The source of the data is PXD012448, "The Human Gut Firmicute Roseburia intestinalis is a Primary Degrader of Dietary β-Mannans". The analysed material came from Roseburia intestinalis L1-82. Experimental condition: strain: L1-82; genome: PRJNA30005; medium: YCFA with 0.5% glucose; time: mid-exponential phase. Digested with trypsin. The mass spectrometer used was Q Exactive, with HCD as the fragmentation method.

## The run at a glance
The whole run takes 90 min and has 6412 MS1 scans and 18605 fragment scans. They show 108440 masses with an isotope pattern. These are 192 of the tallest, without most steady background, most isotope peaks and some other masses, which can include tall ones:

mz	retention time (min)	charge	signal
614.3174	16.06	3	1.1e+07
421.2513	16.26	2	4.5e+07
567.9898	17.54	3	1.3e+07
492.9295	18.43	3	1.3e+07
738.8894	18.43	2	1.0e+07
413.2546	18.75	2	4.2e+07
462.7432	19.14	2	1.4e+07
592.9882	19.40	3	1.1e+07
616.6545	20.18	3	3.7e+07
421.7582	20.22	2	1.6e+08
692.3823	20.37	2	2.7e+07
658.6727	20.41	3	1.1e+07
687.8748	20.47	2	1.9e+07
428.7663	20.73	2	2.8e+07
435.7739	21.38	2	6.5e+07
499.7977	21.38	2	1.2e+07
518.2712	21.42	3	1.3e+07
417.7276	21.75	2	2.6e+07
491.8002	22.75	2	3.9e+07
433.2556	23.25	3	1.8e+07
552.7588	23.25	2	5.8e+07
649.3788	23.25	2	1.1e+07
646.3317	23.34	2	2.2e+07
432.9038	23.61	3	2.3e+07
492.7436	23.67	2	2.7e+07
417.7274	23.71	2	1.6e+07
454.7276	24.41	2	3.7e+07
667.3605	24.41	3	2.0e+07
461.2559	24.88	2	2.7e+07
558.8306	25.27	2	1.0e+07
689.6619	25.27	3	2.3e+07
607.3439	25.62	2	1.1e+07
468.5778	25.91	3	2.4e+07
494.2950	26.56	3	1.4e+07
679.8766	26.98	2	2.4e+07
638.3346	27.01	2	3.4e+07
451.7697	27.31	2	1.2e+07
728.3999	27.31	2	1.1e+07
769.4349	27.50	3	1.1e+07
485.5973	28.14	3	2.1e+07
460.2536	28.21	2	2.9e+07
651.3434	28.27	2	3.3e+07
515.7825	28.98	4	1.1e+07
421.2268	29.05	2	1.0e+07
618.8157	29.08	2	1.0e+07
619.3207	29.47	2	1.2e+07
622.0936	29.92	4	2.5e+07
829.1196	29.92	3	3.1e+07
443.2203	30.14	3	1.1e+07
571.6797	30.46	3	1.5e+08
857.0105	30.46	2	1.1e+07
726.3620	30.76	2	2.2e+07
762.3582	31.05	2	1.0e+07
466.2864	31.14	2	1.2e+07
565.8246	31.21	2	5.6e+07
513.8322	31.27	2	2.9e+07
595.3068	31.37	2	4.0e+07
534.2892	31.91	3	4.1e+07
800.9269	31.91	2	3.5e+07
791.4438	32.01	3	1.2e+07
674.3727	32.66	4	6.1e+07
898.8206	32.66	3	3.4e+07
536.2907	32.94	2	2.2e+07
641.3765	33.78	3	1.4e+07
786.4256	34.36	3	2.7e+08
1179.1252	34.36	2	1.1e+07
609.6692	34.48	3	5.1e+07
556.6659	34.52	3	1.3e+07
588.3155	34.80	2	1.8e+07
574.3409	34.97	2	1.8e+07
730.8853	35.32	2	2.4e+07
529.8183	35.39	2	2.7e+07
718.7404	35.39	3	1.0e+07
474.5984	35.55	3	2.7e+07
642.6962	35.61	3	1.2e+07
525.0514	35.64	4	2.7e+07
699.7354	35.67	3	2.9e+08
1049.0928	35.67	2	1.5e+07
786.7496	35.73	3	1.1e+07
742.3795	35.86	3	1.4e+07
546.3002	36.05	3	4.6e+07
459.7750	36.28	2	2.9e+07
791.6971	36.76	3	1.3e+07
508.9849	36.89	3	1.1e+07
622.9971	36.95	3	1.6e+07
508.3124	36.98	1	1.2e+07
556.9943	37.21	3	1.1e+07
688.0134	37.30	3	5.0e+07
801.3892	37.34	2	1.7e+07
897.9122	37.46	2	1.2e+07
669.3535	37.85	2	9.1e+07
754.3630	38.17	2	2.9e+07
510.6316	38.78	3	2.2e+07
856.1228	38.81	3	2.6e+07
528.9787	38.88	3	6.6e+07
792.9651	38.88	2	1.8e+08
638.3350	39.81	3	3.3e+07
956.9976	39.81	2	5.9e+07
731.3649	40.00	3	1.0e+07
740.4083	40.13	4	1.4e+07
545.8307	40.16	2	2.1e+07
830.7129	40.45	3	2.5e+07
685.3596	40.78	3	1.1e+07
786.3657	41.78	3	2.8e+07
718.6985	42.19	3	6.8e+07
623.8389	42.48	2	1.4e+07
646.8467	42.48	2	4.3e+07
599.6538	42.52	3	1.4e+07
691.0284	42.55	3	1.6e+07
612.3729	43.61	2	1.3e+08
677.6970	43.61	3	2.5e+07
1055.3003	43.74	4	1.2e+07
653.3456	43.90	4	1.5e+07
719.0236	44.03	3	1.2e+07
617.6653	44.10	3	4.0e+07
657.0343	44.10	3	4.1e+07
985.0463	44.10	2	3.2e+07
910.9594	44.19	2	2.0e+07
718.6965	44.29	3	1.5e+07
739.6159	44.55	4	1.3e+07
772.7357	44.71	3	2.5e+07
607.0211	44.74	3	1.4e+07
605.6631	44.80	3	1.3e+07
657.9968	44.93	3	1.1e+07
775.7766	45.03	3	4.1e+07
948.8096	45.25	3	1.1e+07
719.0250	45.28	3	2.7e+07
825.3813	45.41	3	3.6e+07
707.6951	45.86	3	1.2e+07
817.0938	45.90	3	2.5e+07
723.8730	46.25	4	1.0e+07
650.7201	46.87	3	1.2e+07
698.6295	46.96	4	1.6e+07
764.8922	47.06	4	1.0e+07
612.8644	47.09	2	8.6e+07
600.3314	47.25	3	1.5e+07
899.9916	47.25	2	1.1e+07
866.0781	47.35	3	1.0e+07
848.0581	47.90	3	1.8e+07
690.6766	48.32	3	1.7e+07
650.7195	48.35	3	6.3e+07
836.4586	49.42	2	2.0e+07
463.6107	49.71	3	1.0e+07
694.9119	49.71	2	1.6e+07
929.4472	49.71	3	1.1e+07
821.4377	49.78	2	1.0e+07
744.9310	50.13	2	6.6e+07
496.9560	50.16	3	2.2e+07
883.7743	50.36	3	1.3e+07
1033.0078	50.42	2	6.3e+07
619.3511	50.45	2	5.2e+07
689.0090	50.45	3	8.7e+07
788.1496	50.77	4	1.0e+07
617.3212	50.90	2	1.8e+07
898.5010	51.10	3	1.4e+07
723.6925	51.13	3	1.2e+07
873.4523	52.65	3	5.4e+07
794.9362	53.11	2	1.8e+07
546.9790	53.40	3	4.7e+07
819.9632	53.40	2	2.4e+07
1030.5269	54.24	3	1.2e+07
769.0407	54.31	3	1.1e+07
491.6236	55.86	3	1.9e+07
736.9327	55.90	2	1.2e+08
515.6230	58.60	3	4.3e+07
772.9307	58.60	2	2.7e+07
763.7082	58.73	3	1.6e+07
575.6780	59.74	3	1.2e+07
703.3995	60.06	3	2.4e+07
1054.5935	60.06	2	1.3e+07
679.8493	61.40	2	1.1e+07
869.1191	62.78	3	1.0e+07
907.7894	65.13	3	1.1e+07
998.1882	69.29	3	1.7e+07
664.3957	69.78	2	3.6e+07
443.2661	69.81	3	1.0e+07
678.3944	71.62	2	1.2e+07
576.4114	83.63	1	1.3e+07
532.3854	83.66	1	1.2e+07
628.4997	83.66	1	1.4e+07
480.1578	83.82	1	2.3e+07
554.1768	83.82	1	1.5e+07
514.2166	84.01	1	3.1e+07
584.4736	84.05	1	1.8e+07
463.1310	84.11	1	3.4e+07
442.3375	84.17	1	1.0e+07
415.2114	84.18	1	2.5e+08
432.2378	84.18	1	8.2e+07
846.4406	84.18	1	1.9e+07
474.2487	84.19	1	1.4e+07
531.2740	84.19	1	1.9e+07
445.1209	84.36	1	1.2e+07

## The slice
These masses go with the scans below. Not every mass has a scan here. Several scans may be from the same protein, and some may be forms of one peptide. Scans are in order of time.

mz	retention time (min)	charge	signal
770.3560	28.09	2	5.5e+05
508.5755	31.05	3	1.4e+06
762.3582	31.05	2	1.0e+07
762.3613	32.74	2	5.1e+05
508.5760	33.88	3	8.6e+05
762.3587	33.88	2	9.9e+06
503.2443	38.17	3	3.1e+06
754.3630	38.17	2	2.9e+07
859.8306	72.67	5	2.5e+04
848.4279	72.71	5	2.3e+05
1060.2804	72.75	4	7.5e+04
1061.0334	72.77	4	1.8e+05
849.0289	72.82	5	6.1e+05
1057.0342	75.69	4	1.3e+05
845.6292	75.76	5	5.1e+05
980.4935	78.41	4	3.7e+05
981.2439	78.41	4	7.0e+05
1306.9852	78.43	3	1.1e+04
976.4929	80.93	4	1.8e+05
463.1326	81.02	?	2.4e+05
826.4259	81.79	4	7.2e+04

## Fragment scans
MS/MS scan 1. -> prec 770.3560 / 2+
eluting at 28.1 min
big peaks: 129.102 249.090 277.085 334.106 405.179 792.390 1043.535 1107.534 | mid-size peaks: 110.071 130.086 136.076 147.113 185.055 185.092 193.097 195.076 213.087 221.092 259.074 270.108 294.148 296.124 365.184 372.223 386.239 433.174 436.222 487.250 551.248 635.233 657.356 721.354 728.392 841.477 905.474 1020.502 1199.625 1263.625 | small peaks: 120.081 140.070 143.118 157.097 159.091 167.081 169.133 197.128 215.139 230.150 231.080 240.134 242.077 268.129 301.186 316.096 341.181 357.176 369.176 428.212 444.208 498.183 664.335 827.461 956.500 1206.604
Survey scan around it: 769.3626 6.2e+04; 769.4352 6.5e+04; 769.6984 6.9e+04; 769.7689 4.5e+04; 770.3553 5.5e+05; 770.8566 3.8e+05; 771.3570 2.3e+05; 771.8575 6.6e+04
Explained peaks: y1 147.113 | y2 294.148 | y3 365.184 | y4 436.222 | y5 551.248 | y6 664.335 | y7 721.354 | y8 792.390 | y9 905.474 | y10 1020.502 | y11 1107.534 | y12 1206.604 | y13 1263.625 | b2 277.085 | b3 334.106 | b4 433.174 | b6 635.233 | y1-H2O 129.102 | y1-NH3 130.086 | y2-CH4SO 230.150 | y3-CH4SO 301.186 | y4-CH4SO 372.223 | y5-CH4SO 487.250 | y7-CH4SO 657.356 | y8-CH4SO 728.392 | y9-CH4SO 841.477 | y10-CH4SO 956.500 | y11-CH4SO 1043.535 | y13-CH4SO 1199.625 | b2-CH4SO 213.087 | b2-H2O 259.074 | b3-CH4SO 270.108 | b3-H2O 316.096 | b4-CH4SO 369.176 | a2 249.090 | a4 405.179 | int. GV 157.097 | int. DIAG 357.176
Candidate: M(ox)EGVSDIAGIDAAM(ox)K (99%)
Protein: 3-hydroxybutyryl-CoA dehydrogenase (hbd, A0AAQ2UA55)

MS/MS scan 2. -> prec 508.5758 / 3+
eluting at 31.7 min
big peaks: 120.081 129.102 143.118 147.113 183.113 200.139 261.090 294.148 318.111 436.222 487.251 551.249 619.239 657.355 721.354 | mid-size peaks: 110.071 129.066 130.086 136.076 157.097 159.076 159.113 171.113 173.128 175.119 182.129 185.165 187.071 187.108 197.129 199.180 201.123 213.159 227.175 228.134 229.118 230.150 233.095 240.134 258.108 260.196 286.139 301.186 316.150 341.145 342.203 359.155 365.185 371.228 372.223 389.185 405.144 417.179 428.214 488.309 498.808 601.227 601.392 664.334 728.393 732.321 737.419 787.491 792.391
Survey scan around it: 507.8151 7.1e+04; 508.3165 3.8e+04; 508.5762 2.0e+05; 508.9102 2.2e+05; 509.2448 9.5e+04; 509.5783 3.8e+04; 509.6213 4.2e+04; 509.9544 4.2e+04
Compared with scan 1, this peptide measures about 15.99 Da lighter. Shared peaks include scan 1's y1, y2, y3, y4, y5, y6, y7 and y8. Shifted by that mass: that scan's b2 to 261.090, b3 to 318.111, b4 to 417.179, b6 to 619.239.
Explained peaks: y1 147.113 | y2 294.148 | y3 365.185 | y4 436.222 | y5 551.249 | y6 664.334 | y7 721.354 | y8 792.391 | b2 261.090 | b3 318.111 | b4 417.179 | b6 619.239 | b7 732.321 | y1-H2O 129.102 | y1-NH3 130.086 | y2-CH4SO 230.150 | y3-CH4SO 301.186 | y4-CH4SO 372.223 | y5-CH4SO 487.251 | y7-CH4SO 657.355 | y8-CH4SO 728.393 | b6-H2O 601.227 | a2 233.095 | a4 389.185 | int. DAA 258.108 | int. EGV 286.139 | int. SDI 316.150 | int. GVSD 359.155 | int. DAAM(ox) 405.144
Candidate: MEGVSDIAGIDAAM(ox)K (99%)
Protein: 3-hydroxybutyryl-CoA dehydrogenase (hbd, A0AAQ2UA55)

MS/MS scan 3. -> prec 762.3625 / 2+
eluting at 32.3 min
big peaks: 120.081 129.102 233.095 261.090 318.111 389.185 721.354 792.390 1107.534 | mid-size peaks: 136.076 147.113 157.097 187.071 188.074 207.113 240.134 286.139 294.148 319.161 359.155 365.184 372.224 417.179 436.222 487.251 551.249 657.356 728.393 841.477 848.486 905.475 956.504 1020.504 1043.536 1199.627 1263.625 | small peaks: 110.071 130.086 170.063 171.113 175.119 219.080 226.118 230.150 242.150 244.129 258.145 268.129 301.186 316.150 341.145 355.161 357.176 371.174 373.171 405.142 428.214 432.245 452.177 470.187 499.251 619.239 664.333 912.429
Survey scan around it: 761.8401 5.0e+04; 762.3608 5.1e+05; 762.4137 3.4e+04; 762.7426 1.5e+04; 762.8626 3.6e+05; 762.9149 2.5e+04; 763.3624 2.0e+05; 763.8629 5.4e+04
Same neutral mass as scan 2, in a different charge state. Recurring here: that scan's y1, y2, y3, y4, y5, y6, y7 and y8.
Explained peaks: y1 147.113 | y2 294.148 | y3 365.184 | y4 436.222 | y5 551.249 | y6 664.333 | y7 721.354 | y8 792.390 | y9 905.475 | y10 1020.504 | y11 1107.534 | y13 1263.625 | b2 261.090 | b3 318.111 | b4 417.179 | b6 619.239 | y1-H2O 129.102 | y1-NH3 130.086 | y2-CH4SO 230.150 | y3-CH4SO 301.186 | y4-CH4SO 372.224 | y5-CH4SO 487.251 | y7-CH4SO 657.356 | y8-CH4SO 728.393 | y9-CH4SO 841.477 | y10-CH4SO 956.504 | y11-CH4SO 1043.536 | y13-CH4SO 1199.627 | a2 233.095 | a4 389.185 | int. GV 157.097 | int. GI 171.113 | int. EG 187.071 | int. AM(ox) 219.080 | int. GVS-H2O 226.118 | int. IAG 242.150 | int. GVS 244.129 | int. EGV-H2O 268.129 | int. EGV 286.139 | int. SDI 316.150 | int. DIAG 357.176 | int. GVSD 359.155 | int. EGVS 373.171 | int. DAAM(ox) 405.142
Candidate: MEGVSDIAGIDAAM(ox)K (99%)
Protein: 3-hydroxybutyryl-CoA dehydrogenase (hbd, A0AAQ2UA55)

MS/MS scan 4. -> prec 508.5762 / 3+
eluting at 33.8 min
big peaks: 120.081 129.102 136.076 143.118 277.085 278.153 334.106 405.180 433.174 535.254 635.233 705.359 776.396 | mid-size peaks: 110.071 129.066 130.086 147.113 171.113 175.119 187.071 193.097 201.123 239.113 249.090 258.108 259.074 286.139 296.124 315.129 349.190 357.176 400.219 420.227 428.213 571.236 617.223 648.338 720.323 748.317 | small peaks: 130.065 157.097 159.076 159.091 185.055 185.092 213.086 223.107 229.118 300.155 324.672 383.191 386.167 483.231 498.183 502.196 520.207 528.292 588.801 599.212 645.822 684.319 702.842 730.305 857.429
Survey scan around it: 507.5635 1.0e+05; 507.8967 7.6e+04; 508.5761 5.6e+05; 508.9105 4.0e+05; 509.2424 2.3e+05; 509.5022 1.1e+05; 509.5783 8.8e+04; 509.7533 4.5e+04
Against scan 1, the neutral mass is about 15.99 Da lighter. The peaks in common include scan 1's b2, b3, b4, b6 and y1. Moved by the same mass: scan 1's y2 to 278.153, y3 to 349.190, y4 to 420.227, y5 to 535.254, y6 to 648.338.
Explained peaks: y1 147.113 | y2 278.153 | y3 349.190 | y4 420.227 | y5 535.254 | y6 648.338 | y6^2 324.672 | y7 705.359 | y8 776.396 | b2 277.085 | b3 334.106 | b4 433.174 | b5 520.207 | b6 635.233 | b7 748.317 | y1-H2O 129.102 | y1-NH3 130.086 | b2-CH4SO 213.086 | b2-H2O 259.074 | b5-H2O 502.196 | b6-CH4SO 571.236 | b6-H2O 617.223 | b7-CH4SO 684.319 | b7-H2O 730.305 | a2 249.090 | a4 405.180 | a7 720.323 | int. AG 129.066 | int. GI-CO 143.118 | int. GV 157.097 | int. EG-CO 159.076 | int. GI 171.113 | int. EG 187.071 | int. DI-CO 201.123 | int. DI 229.118 | int. DAA 258.108 | int. EGV 286.139 | int. DIA 300.155 | int. DIAG 357.176
Candidate: M(ox)EGVSDIAGIDAAMK (99%)
Protein: 3-hydroxybutyryl-CoA dehydrogenase (hbd, A0AAQ2UA55)

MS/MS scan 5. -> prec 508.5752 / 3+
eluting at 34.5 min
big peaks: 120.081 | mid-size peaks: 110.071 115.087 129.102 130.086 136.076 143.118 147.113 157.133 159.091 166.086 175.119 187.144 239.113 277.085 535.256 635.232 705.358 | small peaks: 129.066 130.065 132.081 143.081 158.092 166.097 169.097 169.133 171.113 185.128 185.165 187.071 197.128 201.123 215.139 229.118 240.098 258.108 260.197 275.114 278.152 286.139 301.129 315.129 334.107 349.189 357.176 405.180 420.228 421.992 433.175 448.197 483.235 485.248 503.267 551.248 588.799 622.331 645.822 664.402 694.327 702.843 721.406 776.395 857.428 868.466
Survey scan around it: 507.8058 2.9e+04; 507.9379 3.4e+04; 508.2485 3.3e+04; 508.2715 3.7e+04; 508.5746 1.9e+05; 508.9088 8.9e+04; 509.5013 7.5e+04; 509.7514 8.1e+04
The same precursor as scan 4. Shared peaks include that scan's b6, y1, y2, y3, y4, y5, y7 and y8.
Explained peaks: y1 147.113 | y2 278.152 | y3 349.189 | y4 420.228 | y5 535.256 | y7 705.358 | y8 776.395 | b2 277.085 | b3 334.107 | b4 433.175 | b6 635.232 | y1-H2O 129.102 | y1-NH3 130.086 | a4 405.180
Candidate: M(ox)EGVSDIAGIDAAMK (99%)
Protein: 3-hydroxybutyryl-CoA dehydrogenase (hbd, A0AAQ2UA55)

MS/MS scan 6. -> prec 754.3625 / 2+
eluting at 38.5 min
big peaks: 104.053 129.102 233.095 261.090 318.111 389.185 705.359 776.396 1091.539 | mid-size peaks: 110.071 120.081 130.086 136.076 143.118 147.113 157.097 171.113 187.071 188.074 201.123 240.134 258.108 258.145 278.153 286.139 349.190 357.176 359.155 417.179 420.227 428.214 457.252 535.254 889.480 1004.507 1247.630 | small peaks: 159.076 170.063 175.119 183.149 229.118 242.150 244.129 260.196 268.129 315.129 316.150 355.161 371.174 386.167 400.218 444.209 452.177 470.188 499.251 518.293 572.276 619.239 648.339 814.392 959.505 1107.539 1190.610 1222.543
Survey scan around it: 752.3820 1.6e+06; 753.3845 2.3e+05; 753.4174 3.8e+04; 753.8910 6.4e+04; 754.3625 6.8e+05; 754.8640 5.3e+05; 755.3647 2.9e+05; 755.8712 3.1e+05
Relative to scan 5, this peptide measures about 15.99 Da lighter. The peaks in common include that scan's y1, y2, y3, y4, y5, y7 and y8. Moved by the same mass: that scan's b2 to 261.090, b3 to 318.111, b4 to 417.179, b6 to 619.239.
Explained peaks: y1 147.113 | y2 278.153 | y3 349.190 | y4 420.227 | y5 535.254 | y6 648.339 | y7 705.359 | y8 776.396 | y9 889.480 | y10 1004.507 | y11 1091.539 | y12 1190.610 | y13 1247.630 | b2 261.090 | b3 318.111 | b4 417.179 | b6 619.239 | y1-H2O 129.102 | y1-NH3 130.086 | a2 233.095 | a4 389.185 | int. GI-CO 143.118 | int. GV 157.097 | int. EG-CO 159.076 | int. GI 171.113 | int. EG 187.071 | int. DI-CO 201.123 | int. DI 229.118 | int. IAG 242.150 | int. GVS 244.129 | int. DAA 258.108 | int. EGV-H2O 268.129 | int. EGV 286.139 | int. SDI 316.150 | int. DIAG 357.176 | int. GVSD 359.155 | M immonium 104.053
Candidate: MEGVSDIAGIDAAMK (99%)
Protein: 3-hydroxybutyryl-CoA dehydrogenase (hbd, A0AAQ2UA55)

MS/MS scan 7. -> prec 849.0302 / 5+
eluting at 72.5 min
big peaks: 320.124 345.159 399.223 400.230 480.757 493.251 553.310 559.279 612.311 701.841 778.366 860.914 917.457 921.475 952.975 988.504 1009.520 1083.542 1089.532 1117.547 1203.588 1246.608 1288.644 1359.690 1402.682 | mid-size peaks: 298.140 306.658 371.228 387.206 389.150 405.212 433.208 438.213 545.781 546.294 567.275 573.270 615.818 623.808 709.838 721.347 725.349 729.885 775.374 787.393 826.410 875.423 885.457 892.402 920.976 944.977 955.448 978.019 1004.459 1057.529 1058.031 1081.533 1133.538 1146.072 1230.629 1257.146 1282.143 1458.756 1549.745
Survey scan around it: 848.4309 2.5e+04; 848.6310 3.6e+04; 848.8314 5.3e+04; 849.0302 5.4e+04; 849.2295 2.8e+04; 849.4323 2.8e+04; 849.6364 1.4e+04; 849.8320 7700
Explained peaks: y4 553.310 | y7 826.410 | y8 955.448 | y9 1083.542 | y10 1246.608 | y10^2 623.808 | y11 1359.690 | y12 1458.756 | y12^2 729.885 | y13^2 787.393 | y14^2 860.914 | y15^2 917.457 | y16^2 952.975 | y17^2 1009.520 | y18^2 1089.532 | y19^2 1146.072 | y20^2 1203.588 | y22^2 1288.644 | b5 493.251 | b7 721.347 | b8 778.366 | b9 875.423 | b9^2 438.213 | b10 988.504 | b11 1117.547 | b11^2 559.279 | b12 1230.629 | b12^2 615.818 | b14 1402.682 | b14^2 701.841 | b15 1549.745 | b15^2 775.374 | y15-CH4SO^2 885.457 | y16-CH4SO^2 920.976 | y18-CH4SO^2 1057.529 | int. GDF 320.124 | int. C(cam)LA 345.159 | int. IC(cam)L 387.206 | int. DIC(cam) 389.150 | int. IGLD 399.223 | int. LGDF 433.208 | y16-CH4SO^2 M+1 921.475 | y18-CH4SO^2 M+1 1058.031
Candidate: LGANHPMGPLELGDFIGLDIC(cam)LAIM(ox)DVLYKETGDSKYR via the M+3 peak (99%)
Protein: 3-hydroxybutyryl-CoA dehydrogenase (hbd, A0AAQ2UA55)

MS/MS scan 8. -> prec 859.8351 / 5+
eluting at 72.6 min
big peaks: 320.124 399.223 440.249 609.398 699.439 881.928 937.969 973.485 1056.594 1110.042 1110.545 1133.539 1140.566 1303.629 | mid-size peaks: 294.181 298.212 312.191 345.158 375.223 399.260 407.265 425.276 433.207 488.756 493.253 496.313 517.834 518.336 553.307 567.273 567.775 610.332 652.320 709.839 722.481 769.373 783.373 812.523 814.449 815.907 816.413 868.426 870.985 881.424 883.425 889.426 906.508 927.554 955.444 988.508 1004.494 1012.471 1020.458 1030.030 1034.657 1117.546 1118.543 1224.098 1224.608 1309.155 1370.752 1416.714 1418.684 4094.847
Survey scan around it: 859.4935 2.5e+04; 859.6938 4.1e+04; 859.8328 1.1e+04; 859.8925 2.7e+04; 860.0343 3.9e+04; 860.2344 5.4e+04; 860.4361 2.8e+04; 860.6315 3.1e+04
Explained peaks: y4 610.332 | y7 883.425 | y8 1012.471 | y9 1140.566 | y11 1416.714 | y13^2 815.907 | y14^2 881.424 | y15^2 937.969 | y16^2 973.485 | y17^2 1030.030 | y18^2 1110.042 | y20^2 1224.098 | y22^2 1309.155 | b5 493.253 | b10 1004.494 | b11 1133.539 | b11^2 567.273 | b13 1303.629 | b13^2 652.320 | b14 1418.684 | b14^2 709.839 | b15^2 783.373 | b17^2 868.426 | y7-H2O^2 433.207 | int. LAI 298.212 | int. GDF 320.124 | int. C(cam)LA 345.158 | int. IGLD 399.223 | b11^2 M+1 567.775 | y13^2 M+1 816.413 | y14^2 M+1 881.928 | y18^2 M+1 1110.545 | y20^2 M+1 1224.608
Candidate: LGANHPM(ox)GPLELGDFIGLDIC(cam)LAIMDVLYKETGDSK(cam)YR (60%) or LGANHPM(ox)GPLELGDFIGLDIC(cam)LAIMDVLYKETGD(cam)SKYR (5%)
The fragments leave the site open.
Protein: 3-hydroxybutyryl-CoA dehydrogenase (hbd, A0AAQ2UA55), if the peptide is right

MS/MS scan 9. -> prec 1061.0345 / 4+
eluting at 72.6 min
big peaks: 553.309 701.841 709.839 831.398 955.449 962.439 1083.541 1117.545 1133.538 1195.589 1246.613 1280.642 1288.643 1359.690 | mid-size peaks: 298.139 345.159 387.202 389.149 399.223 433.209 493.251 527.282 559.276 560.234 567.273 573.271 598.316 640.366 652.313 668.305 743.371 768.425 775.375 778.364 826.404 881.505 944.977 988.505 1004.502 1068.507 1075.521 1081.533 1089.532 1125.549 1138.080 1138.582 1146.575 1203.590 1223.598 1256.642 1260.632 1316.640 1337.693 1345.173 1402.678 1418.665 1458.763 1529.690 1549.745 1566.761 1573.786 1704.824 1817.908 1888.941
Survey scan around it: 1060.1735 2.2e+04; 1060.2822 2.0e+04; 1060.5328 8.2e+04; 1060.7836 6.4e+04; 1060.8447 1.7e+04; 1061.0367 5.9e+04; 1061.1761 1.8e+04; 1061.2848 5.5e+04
Explained peaks: y4 553.309 | y7 826.404 | y8 955.449 | y9 1083.541 | y11 1359.690 | y12 1458.763 | y13 1573.786 | y14 1704.824 | y15 1817.908 | y16 1888.941 | y16^2 944.977 | y18^2 1081.533 | y19^2 1138.080 | y20^2 1195.589 | y22^2 1280.642 | b5 493.251 | b10 1004.502 | b11 1133.538 | b11^2 567.273 | b12 1246.613 | b14 1418.665 | b14^2 709.839 | b16-NH3^2 831.398 | int. C(cam)LA 345.159 | int. IC(cam)L 387.202 | int. DIC(cam) 389.149 | int. IGLD 399.223 | int. LGDF 433.209 | y19^2 M+1 1138.582
Candidate: LGANHPM(ox)GPLELGDFIGLDIC(cam)LAIMDVLYKETGDSKYR via the M+3 peak (75%) or LGANHPMGPLELGDFIGLDIC(cam)LAIM(ox)DVLYKETGDSKYR via the M+3 peak (20%)
The fragments leave the site open.
Protein: 3-hydroxybutyryl-CoA dehydrogenase (hbd, A0AAQ2UA55)

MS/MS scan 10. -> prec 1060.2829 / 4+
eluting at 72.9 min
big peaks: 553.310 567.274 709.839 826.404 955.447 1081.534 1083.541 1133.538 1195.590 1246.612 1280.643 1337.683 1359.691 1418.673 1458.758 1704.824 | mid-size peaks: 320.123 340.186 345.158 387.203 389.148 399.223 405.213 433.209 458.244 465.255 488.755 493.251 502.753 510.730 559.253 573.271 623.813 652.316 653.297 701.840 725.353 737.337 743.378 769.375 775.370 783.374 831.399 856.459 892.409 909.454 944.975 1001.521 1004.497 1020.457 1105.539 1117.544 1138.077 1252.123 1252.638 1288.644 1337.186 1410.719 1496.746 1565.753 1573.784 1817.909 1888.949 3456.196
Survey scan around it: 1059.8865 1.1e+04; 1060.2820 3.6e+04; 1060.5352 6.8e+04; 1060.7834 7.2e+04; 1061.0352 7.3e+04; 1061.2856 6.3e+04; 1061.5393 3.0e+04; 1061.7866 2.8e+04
Explained peaks: y4 553.310 | y6 725.353 | y7 826.404 | y8 955.447 | y9 1083.541 | y11 1359.691 | y12 1458.758 | y13 1573.784 | y14 1704.824 | y15 1817.909 | y15^2 909.454 | y16 1888.949 | y16^2 944.975 | y17^2 1001.521 | y18^2 1081.534 | y19^2 1138.077 | y20^2 1195.590 | y21^2 1252.123 | y22^2 1280.643 | y23^2 1337.186 | y24^2 1410.719 | b5 493.251 | b7 737.337 | b10 1004.497 | b10^2 502.753 | b11 1133.538 | b11^2 567.274 | b12^2 623.813 | b14 1418.673 | b14^2 709.839 | b15 1565.753 | b15^2 783.374 | b28^2 1496.746 | b16-NH3^2 831.399 | a5 465.255 | a11 1105.539 | int. GDF 320.123 | int. PLE 340.186 | int. C(cam)LA 345.158 | int. IC(cam)L 387.203 | int. DIC(cam) 389.148 | int. IGLD 399.223 | int. LGDF 433.209 | int. IC(cam)LA 458.244 | y23^2 M+1 1337.683
Candidate: LGANHPM(ox)GPLELGDFIGLDIC(cam)LAIMDVLYKETGDSKYR (99%)
Protein: 3-hydroxybutyryl-CoA dehydrogenase (hbd, A0AAQ2UA55)

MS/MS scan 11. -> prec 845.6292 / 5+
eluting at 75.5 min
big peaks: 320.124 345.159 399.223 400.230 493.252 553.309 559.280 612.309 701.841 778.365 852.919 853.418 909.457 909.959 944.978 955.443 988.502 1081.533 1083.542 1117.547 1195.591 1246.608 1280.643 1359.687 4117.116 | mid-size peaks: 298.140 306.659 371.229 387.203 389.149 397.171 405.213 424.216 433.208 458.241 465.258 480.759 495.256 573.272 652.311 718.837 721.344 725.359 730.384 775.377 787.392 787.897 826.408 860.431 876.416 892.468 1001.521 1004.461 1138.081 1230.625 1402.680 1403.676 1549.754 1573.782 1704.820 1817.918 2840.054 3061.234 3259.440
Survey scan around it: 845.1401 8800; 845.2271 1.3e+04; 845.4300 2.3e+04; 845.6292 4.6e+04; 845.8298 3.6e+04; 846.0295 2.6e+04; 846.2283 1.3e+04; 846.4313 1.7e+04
Explained peaks: y4 553.309 | y6 725.359 | y7 826.408 | y8 955.443 | y9 1083.542 | y10 1246.608 | y11 1359.687 | y13 1573.782 | y13^2 787.392 | y14 1704.820 | y14^2 852.919 | y15 1817.918 | y15^2 909.457 | y16^2 944.978 | y17^2 1001.521 | y18^2 1081.533 | y19^2 1138.081 | y20^2 1195.591 | y22^2 1280.643 | b5 493.252 | b7 721.344 | b8 778.365 | b10 988.502 | b11 1117.547 | b11^2 559.280 | b12 1230.625 | b14 1402.680 | b14^2 701.841 | b15 1549.754 | b15^2 775.377 | b17^2 860.431 | b6-NH3 573.272 | a5 465.258 | int. GDF 320.124 | int. C(cam)LA 345.159 | int. IC(cam)L 387.203 | int. DIC(cam) 389.149 | int. IGLD 399.223 | int. LGDF 433.208 | int. IC(cam)LA 458.241 | y13^2 M+1 787.897 | y14^2 M+1 853.418 | y15^2 M+1 909.959 | b14 M+1 1403.676
Candidate: LGANHPMGPLELGDFIGLDIC(cam)LAIMDVLYKETGDSKYR via the M+2 peak (99%)
Protein: 3-hydroxybutyryl-CoA dehydrogenase (hbd, A0AAQ2UA55)

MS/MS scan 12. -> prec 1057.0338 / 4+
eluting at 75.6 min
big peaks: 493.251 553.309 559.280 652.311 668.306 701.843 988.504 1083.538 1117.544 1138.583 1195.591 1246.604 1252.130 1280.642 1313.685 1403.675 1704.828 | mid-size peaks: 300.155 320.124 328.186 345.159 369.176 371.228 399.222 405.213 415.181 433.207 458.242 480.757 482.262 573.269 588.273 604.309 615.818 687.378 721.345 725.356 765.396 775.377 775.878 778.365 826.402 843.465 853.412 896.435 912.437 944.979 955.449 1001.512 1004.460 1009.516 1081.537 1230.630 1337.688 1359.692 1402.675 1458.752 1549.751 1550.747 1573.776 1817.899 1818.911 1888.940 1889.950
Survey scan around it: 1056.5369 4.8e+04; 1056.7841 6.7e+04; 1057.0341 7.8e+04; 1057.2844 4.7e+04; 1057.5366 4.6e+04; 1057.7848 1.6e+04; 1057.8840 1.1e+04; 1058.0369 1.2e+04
Explained peaks: y4 553.309 | y6 725.356 | y7 826.402 | y8 955.449 | y9 1083.538 | y10 1246.604 | y11 1359.692 | y12 1458.752 | y13 1573.776 | y14 1704.828 | y15 1817.899 | y16 1888.940 | y16^2 944.979 | y17^2 1001.512 | y18^2 1081.537 | y20^2 1195.591 | y21^2 1252.130 | y22^2 1280.642 | b5 493.251 | b7 721.345 | b8 778.365 | b10 988.504 | b11 1117.544 | b11^2 559.280 | b12 1230.630 | b12^2 615.818 | b14 1402.675 | b14^2 701.843 | b15 1549.751 | b15^2 775.377 | int. ELG 300.155 | int. GDF 320.124 | int. DVL 328.186 | int. C(cam)LA 345.159 | int. IGLD 399.222 | int. ELGD 415.181 | int. LGDF 433.207 | int. IC(cam)LA 458.242 | b15^2 M+1 775.878 | b14 M+1 1403.675 | b15 M+1 1550.747 | y15 M+1 1818.911 | y16 M+1 1889.950
Candidate: LGANHPMGPLELGDFIGLDIC(cam)LAIMDVLYKETGDSKYR via the M+3 peak (99%)
Protein: 3-hydroxybutyryl-CoA dehydrogenase (hbd, A0AAQ2UA55)

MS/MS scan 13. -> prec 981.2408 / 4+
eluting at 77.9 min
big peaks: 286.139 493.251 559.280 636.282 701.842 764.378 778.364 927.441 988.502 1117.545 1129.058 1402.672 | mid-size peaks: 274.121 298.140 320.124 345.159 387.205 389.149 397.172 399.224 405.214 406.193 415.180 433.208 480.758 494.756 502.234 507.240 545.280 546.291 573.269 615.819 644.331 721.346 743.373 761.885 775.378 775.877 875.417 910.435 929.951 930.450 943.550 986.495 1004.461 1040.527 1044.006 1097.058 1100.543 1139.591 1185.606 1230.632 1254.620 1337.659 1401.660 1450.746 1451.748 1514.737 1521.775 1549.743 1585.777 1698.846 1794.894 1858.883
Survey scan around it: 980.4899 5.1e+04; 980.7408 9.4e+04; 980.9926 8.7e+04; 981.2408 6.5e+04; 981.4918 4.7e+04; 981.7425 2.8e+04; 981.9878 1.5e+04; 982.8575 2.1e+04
Explained peaks: y4 406.193 | y5 507.240 | y6 636.282 | y7 764.378 | y8 927.441 | y9 1040.527 | y10 1139.591 | y11 1254.620 | y12 1401.660 | y13 1514.737 | y14 1585.777 | y15 1698.846 | y16 1858.883 | y16^2 929.951 | y17^2 986.495 | y18^2 1044.006 | y19^2 1100.543 | y20^2 1129.058 | y21^2 1185.606 | b5 493.251 | b7 721.346 | b8 778.364 | b9 875.417 | b10 988.502 | b10^2 494.756 | b11 1117.545 | b11^2 559.280 | b12 1230.632 | b12^2 615.819 | b13^2 644.331 | b14 1402.672 | b14^2 701.842 | b15 1549.743 | b15^2 775.378 | y12-CH4SO 1337.659 | y13-CH4SO 1450.746 | y14-CH4SO 1521.775 | y16-CH4SO 1794.894 | y20-CH4SO^2 1097.058 | int. IC(cam) 274.121 | int. LGD 286.139 | int. GDF 320.124 | int. C(cam)LA 345.159 | int. IC(cam)L 387.205 | int. DIC(cam) 389.149 | int. IGLD 399.224 | int. ELGD 415.180 | int. LGDF 433.208 | int. LDIC(cam) 502.234 | b15^2 M+1 775.877 | y16^2 M+1 930.450 | y13-CH4SO M+1 1451.748
Candidate: LGANHPMGPLELGDFIGLDIC(cam)LAIM(ox)DVLYKETGDSK via the M+3 peak (99%)
Protein: 3-hydroxybutyryl-CoA dehydrogenase (hbd, A0AAQ2UA55)

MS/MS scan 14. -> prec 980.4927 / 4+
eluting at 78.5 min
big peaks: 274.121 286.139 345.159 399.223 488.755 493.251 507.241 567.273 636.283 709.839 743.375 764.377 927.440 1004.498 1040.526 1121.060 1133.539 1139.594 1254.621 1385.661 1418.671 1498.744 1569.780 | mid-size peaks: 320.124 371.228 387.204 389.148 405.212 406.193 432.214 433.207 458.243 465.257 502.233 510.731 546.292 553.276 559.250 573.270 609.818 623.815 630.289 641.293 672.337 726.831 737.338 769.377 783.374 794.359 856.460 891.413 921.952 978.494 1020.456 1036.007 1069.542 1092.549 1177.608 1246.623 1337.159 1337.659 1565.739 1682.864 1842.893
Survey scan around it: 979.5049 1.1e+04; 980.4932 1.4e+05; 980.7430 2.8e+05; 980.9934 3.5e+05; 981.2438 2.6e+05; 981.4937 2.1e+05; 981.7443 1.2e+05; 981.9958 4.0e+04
Compared with scan 10, the neutral mass is about 319.16 Da lighter. The peaks in common include that scan's b10, b11, b11^2, b12^2, b14, b14^2, b15 and b15^2. Moved by the same mass: scan 10's y6 to 406.193 (y4 here), y7 to 507.241 (y5 here), y8 to 636.283 (y6 here), y9 to 764.377 (y7 here), y11 to 1040.526 (y9 here).
Explained peaks: y4 406.193 | y5 507.241 | y6 636.283 | y7 764.377 | y8 927.440 | y9 1040.526 | y10 1139.594 | y11 1254.621 | y12 1385.661 | y13 1498.744 | y14 1569.780 | y15 1682.864 | y16 1842.893 | y16^2 921.952 | y17^2 978.494 | y18^2 1036.007 | y19^2 1092.549 | y20^2 1121.060 | y21^2 1177.608 | y24^2 1337.159 | b5 493.251 | b7 737.338 | b8 794.359 | b9 891.413 | b10 1004.498 | b11 1133.539 | b11^2 567.273 | b12 1246.623 | b12^2 623.815 | b14 1418.671 | b14^2 709.839 | b15 1565.739 | b15^2 783.374 | b11-CH4SO 1069.542 | a5 465.257 | int. IC(cam) 274.121 | int. LGD 286.139 | int. GDF 320.124 | int. C(cam)LA 345.159 | int. IC(cam)L 387.204 | int. DIC(cam) 389.148 | int. IGLD 399.223 | int. LGDF 433.207 | int. IC(cam)LA 458.243 | int. LDIC(cam) 502.233 | int. PM(ox)GPLE 641.293 | y24^2 M+1 1337.659
Candidate: LGANHPM(ox)GPLELGDFIGLDIC(cam)LAIMDVLYKETGDSK (99%)
Protein: 3-hydroxybutyryl-CoA dehydrogenase (hbd, A0AAQ2UA55)

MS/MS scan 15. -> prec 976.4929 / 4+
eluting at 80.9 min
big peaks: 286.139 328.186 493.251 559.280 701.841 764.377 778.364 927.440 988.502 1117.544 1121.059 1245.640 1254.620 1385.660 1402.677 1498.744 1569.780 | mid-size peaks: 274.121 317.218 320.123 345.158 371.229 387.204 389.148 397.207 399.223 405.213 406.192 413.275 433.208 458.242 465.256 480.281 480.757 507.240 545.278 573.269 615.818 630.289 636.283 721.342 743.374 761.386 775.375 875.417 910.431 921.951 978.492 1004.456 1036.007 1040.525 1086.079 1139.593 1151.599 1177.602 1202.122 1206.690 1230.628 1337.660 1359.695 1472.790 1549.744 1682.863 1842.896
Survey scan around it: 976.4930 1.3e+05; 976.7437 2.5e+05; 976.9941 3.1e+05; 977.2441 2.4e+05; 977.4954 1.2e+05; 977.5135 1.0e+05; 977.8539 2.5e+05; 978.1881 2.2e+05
Compared with scan 14, the neutral mass is about 16.00 Da lighter. The peaks in common include that scan's y14, y15, y16, y16^2, y17^2, y18^2, y20^2 and y21^2. Shifted by that mass: scan 14's b7 to 721.342, b8 to 778.364, b9 to 875.417, b10 to 988.502, b11 to 1117.544.
Explained peaks: y4 406.192 | y5 507.240 | y6 636.283 | y7 764.377 | y8 927.440 | y9 1040.525 | y10 1139.593 | y11 1254.620 | y12 1385.660 | y13 1498.744 | y14 1569.780 | y15 1682.863 | y16 1842.896 | y16^2 921.951 | y17^2 978.492 | y18^2 1036.007 | y20^2 1121.059 | y21^2 1177.602 | b5 493.251 | b7 721.342 | b8 778.364 | b9 875.417 | b10 988.502 | b11 1117.544 | b11^2 559.280 | b12 1230.628 | b12^2 615.818 | b14 1402.677 | b14^2 701.841 | b15 1549.744 | b15^2 775.375 | a5 465.256 | int. IC(cam) 274.121 | int. LGD 286.139 | int. GDF 320.123 | int. DVL 328.186 | int. C(cam)LA 345.158 | int. IC(cam)L 387.204 | int. DIC(cam) 389.148 | int. GPLE 397.207 | int. IGLD 399.223 | int. LGDF 433.208 | int. IC(cam)LA 458.242
Candidate: LGANHPMGPLELGDFIGLDIC(cam)LAIMDVLYKETGDSK (99%)
Protein: 3-hydroxybutyryl-CoA dehydrogenase (hbd, A0AAQ2UA55)

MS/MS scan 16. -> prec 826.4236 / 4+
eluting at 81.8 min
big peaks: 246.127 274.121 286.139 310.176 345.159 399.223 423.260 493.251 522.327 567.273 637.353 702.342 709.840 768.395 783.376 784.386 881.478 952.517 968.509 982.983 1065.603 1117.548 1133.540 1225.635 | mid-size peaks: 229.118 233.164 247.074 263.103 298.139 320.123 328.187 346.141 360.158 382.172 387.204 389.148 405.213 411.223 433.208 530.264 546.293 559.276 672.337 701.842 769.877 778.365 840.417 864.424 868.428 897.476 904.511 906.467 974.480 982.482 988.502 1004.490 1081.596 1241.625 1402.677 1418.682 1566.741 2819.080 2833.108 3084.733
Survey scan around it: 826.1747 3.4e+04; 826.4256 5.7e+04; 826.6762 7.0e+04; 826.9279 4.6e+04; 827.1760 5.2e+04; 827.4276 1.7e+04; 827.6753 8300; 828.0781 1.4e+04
Explained peaks: y2 310.176 | y3 423.260 | y4 522.327 | y5 637.353 | y6 768.395 | y7 881.478 | y8 952.517 | y9 1065.603 | y10 1225.635 | b5 493.251 | b10 1004.490 | b11 1133.540 | b11^2 567.273 | b14 1418.682 | b14^2 709.840 | b15^2 783.376 | b17^2 868.428 | b19^2 982.482 | int. LD 229.118 | int. IC(cam)-CO 246.127 | int. MD 247.074 | int. DF 263.103 | int. IC(cam) 274.121 | int. LGD 286.139 | int. GDF 320.123 | int. DVL 328.187 | int. C(cam)LA 345.159 | int. MDV 346.141 | int. IMD 360.158 | int. IC(cam)L 387.204 | int. DIC(cam) 389.148 | int. IGLD 399.223 | int. LGDF 433.208 | b19^2 M+1 982.983
Candidate: LGANHPM(ox)GPLELGDFIGLDIC(cam)LAIMDVLYK via the M+1 peak (95%)
Protein: 3-hydroxybutyryl-CoA dehydrogenase (hbd, A0AAQ2UA55)

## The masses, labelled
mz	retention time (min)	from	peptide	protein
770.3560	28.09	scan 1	M(ox)EGVSDIAGIDAAM(ox)K	hbd
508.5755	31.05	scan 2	MEGVSDIAGIDAAM(ox)K	hbd
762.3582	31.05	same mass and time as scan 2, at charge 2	MEGVSDIAGIDAAM(ox)K	hbd
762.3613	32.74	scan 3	MEGVSDIAGIDAAM(ox)K	hbd
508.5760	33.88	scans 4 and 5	M(ox)EGVSDIAGIDAAMK	hbd
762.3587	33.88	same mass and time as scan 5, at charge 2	M(ox)EGVSDIAGIDAAMK	hbd
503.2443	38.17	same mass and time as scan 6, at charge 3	MEGVSDIAGIDAAMK	hbd
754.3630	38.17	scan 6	MEGVSDIAGIDAAMK	hbd
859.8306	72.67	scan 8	LGANHPM(ox)GPLELGDFIGLDIC(cam)LAIMDVLYKETGDSK(cam)YR (uncertain)	hbd, if the peptide is right
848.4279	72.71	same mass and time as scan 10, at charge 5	LGANHPM(ox)GPLELGDFIGLDIC(cam)LAIMDVLYKETGDSKYR	hbd
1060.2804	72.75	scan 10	LGANHPM(ox)GPLELGDFIGLDIC(cam)LAIMDVLYKETGDSKYR	hbd
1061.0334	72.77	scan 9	LGANHPM(ox)GPLELGDFIGLDIC(cam)LAIMDVLYKETGDSKYR via the M+3 peak (site uncertain)	hbd
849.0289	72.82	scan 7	LGANHPMGPLELGDFIGLDIC(cam)LAIM(ox)DVLYKETGDSKYR via the M+3 peak	hbd
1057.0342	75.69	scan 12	LGANHPMGPLELGDFIGLDIC(cam)LAIMDVLYKETGDSKYR via the M+3 peak	hbd
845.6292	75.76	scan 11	LGANHPMGPLELGDFIGLDIC(cam)LAIMDVLYKETGDSKYR via the M+2 peak	hbd
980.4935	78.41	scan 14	LGANHPM(ox)GPLELGDFIGLDIC(cam)LAIMDVLYKETGDSK	hbd
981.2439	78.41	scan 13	LGANHPMGPLELGDFIGLDIC(cam)LAIM(ox)DVLYKETGDSK via the M+3 peak	hbd
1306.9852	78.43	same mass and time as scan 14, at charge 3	LGANHPM(ox)GPLELGDFIGLDIC(cam)LAIMDVLYKETGDSK	hbd
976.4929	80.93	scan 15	LGANHPMGPLELGDFIGLDIC(cam)LAIMDVLYKETGDSK	hbd
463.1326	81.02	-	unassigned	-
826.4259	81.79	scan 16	LGANHPM(ox)GPLELGDFIGLDIC(cam)LAIMDVLYK via the M+1 peak	hbd

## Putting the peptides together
- Scans 1, 2, 3, 4, 5, 6, 7, 9, 10, 11, 12, 13, 14, 15 and 16: 4 peptides of 3-hydroxybutyryl-CoA dehydrogenase (hbd, A0AAQ2UA55). These scans cover residues 201-253 of its 290 residues. Scan 8 may belong here too.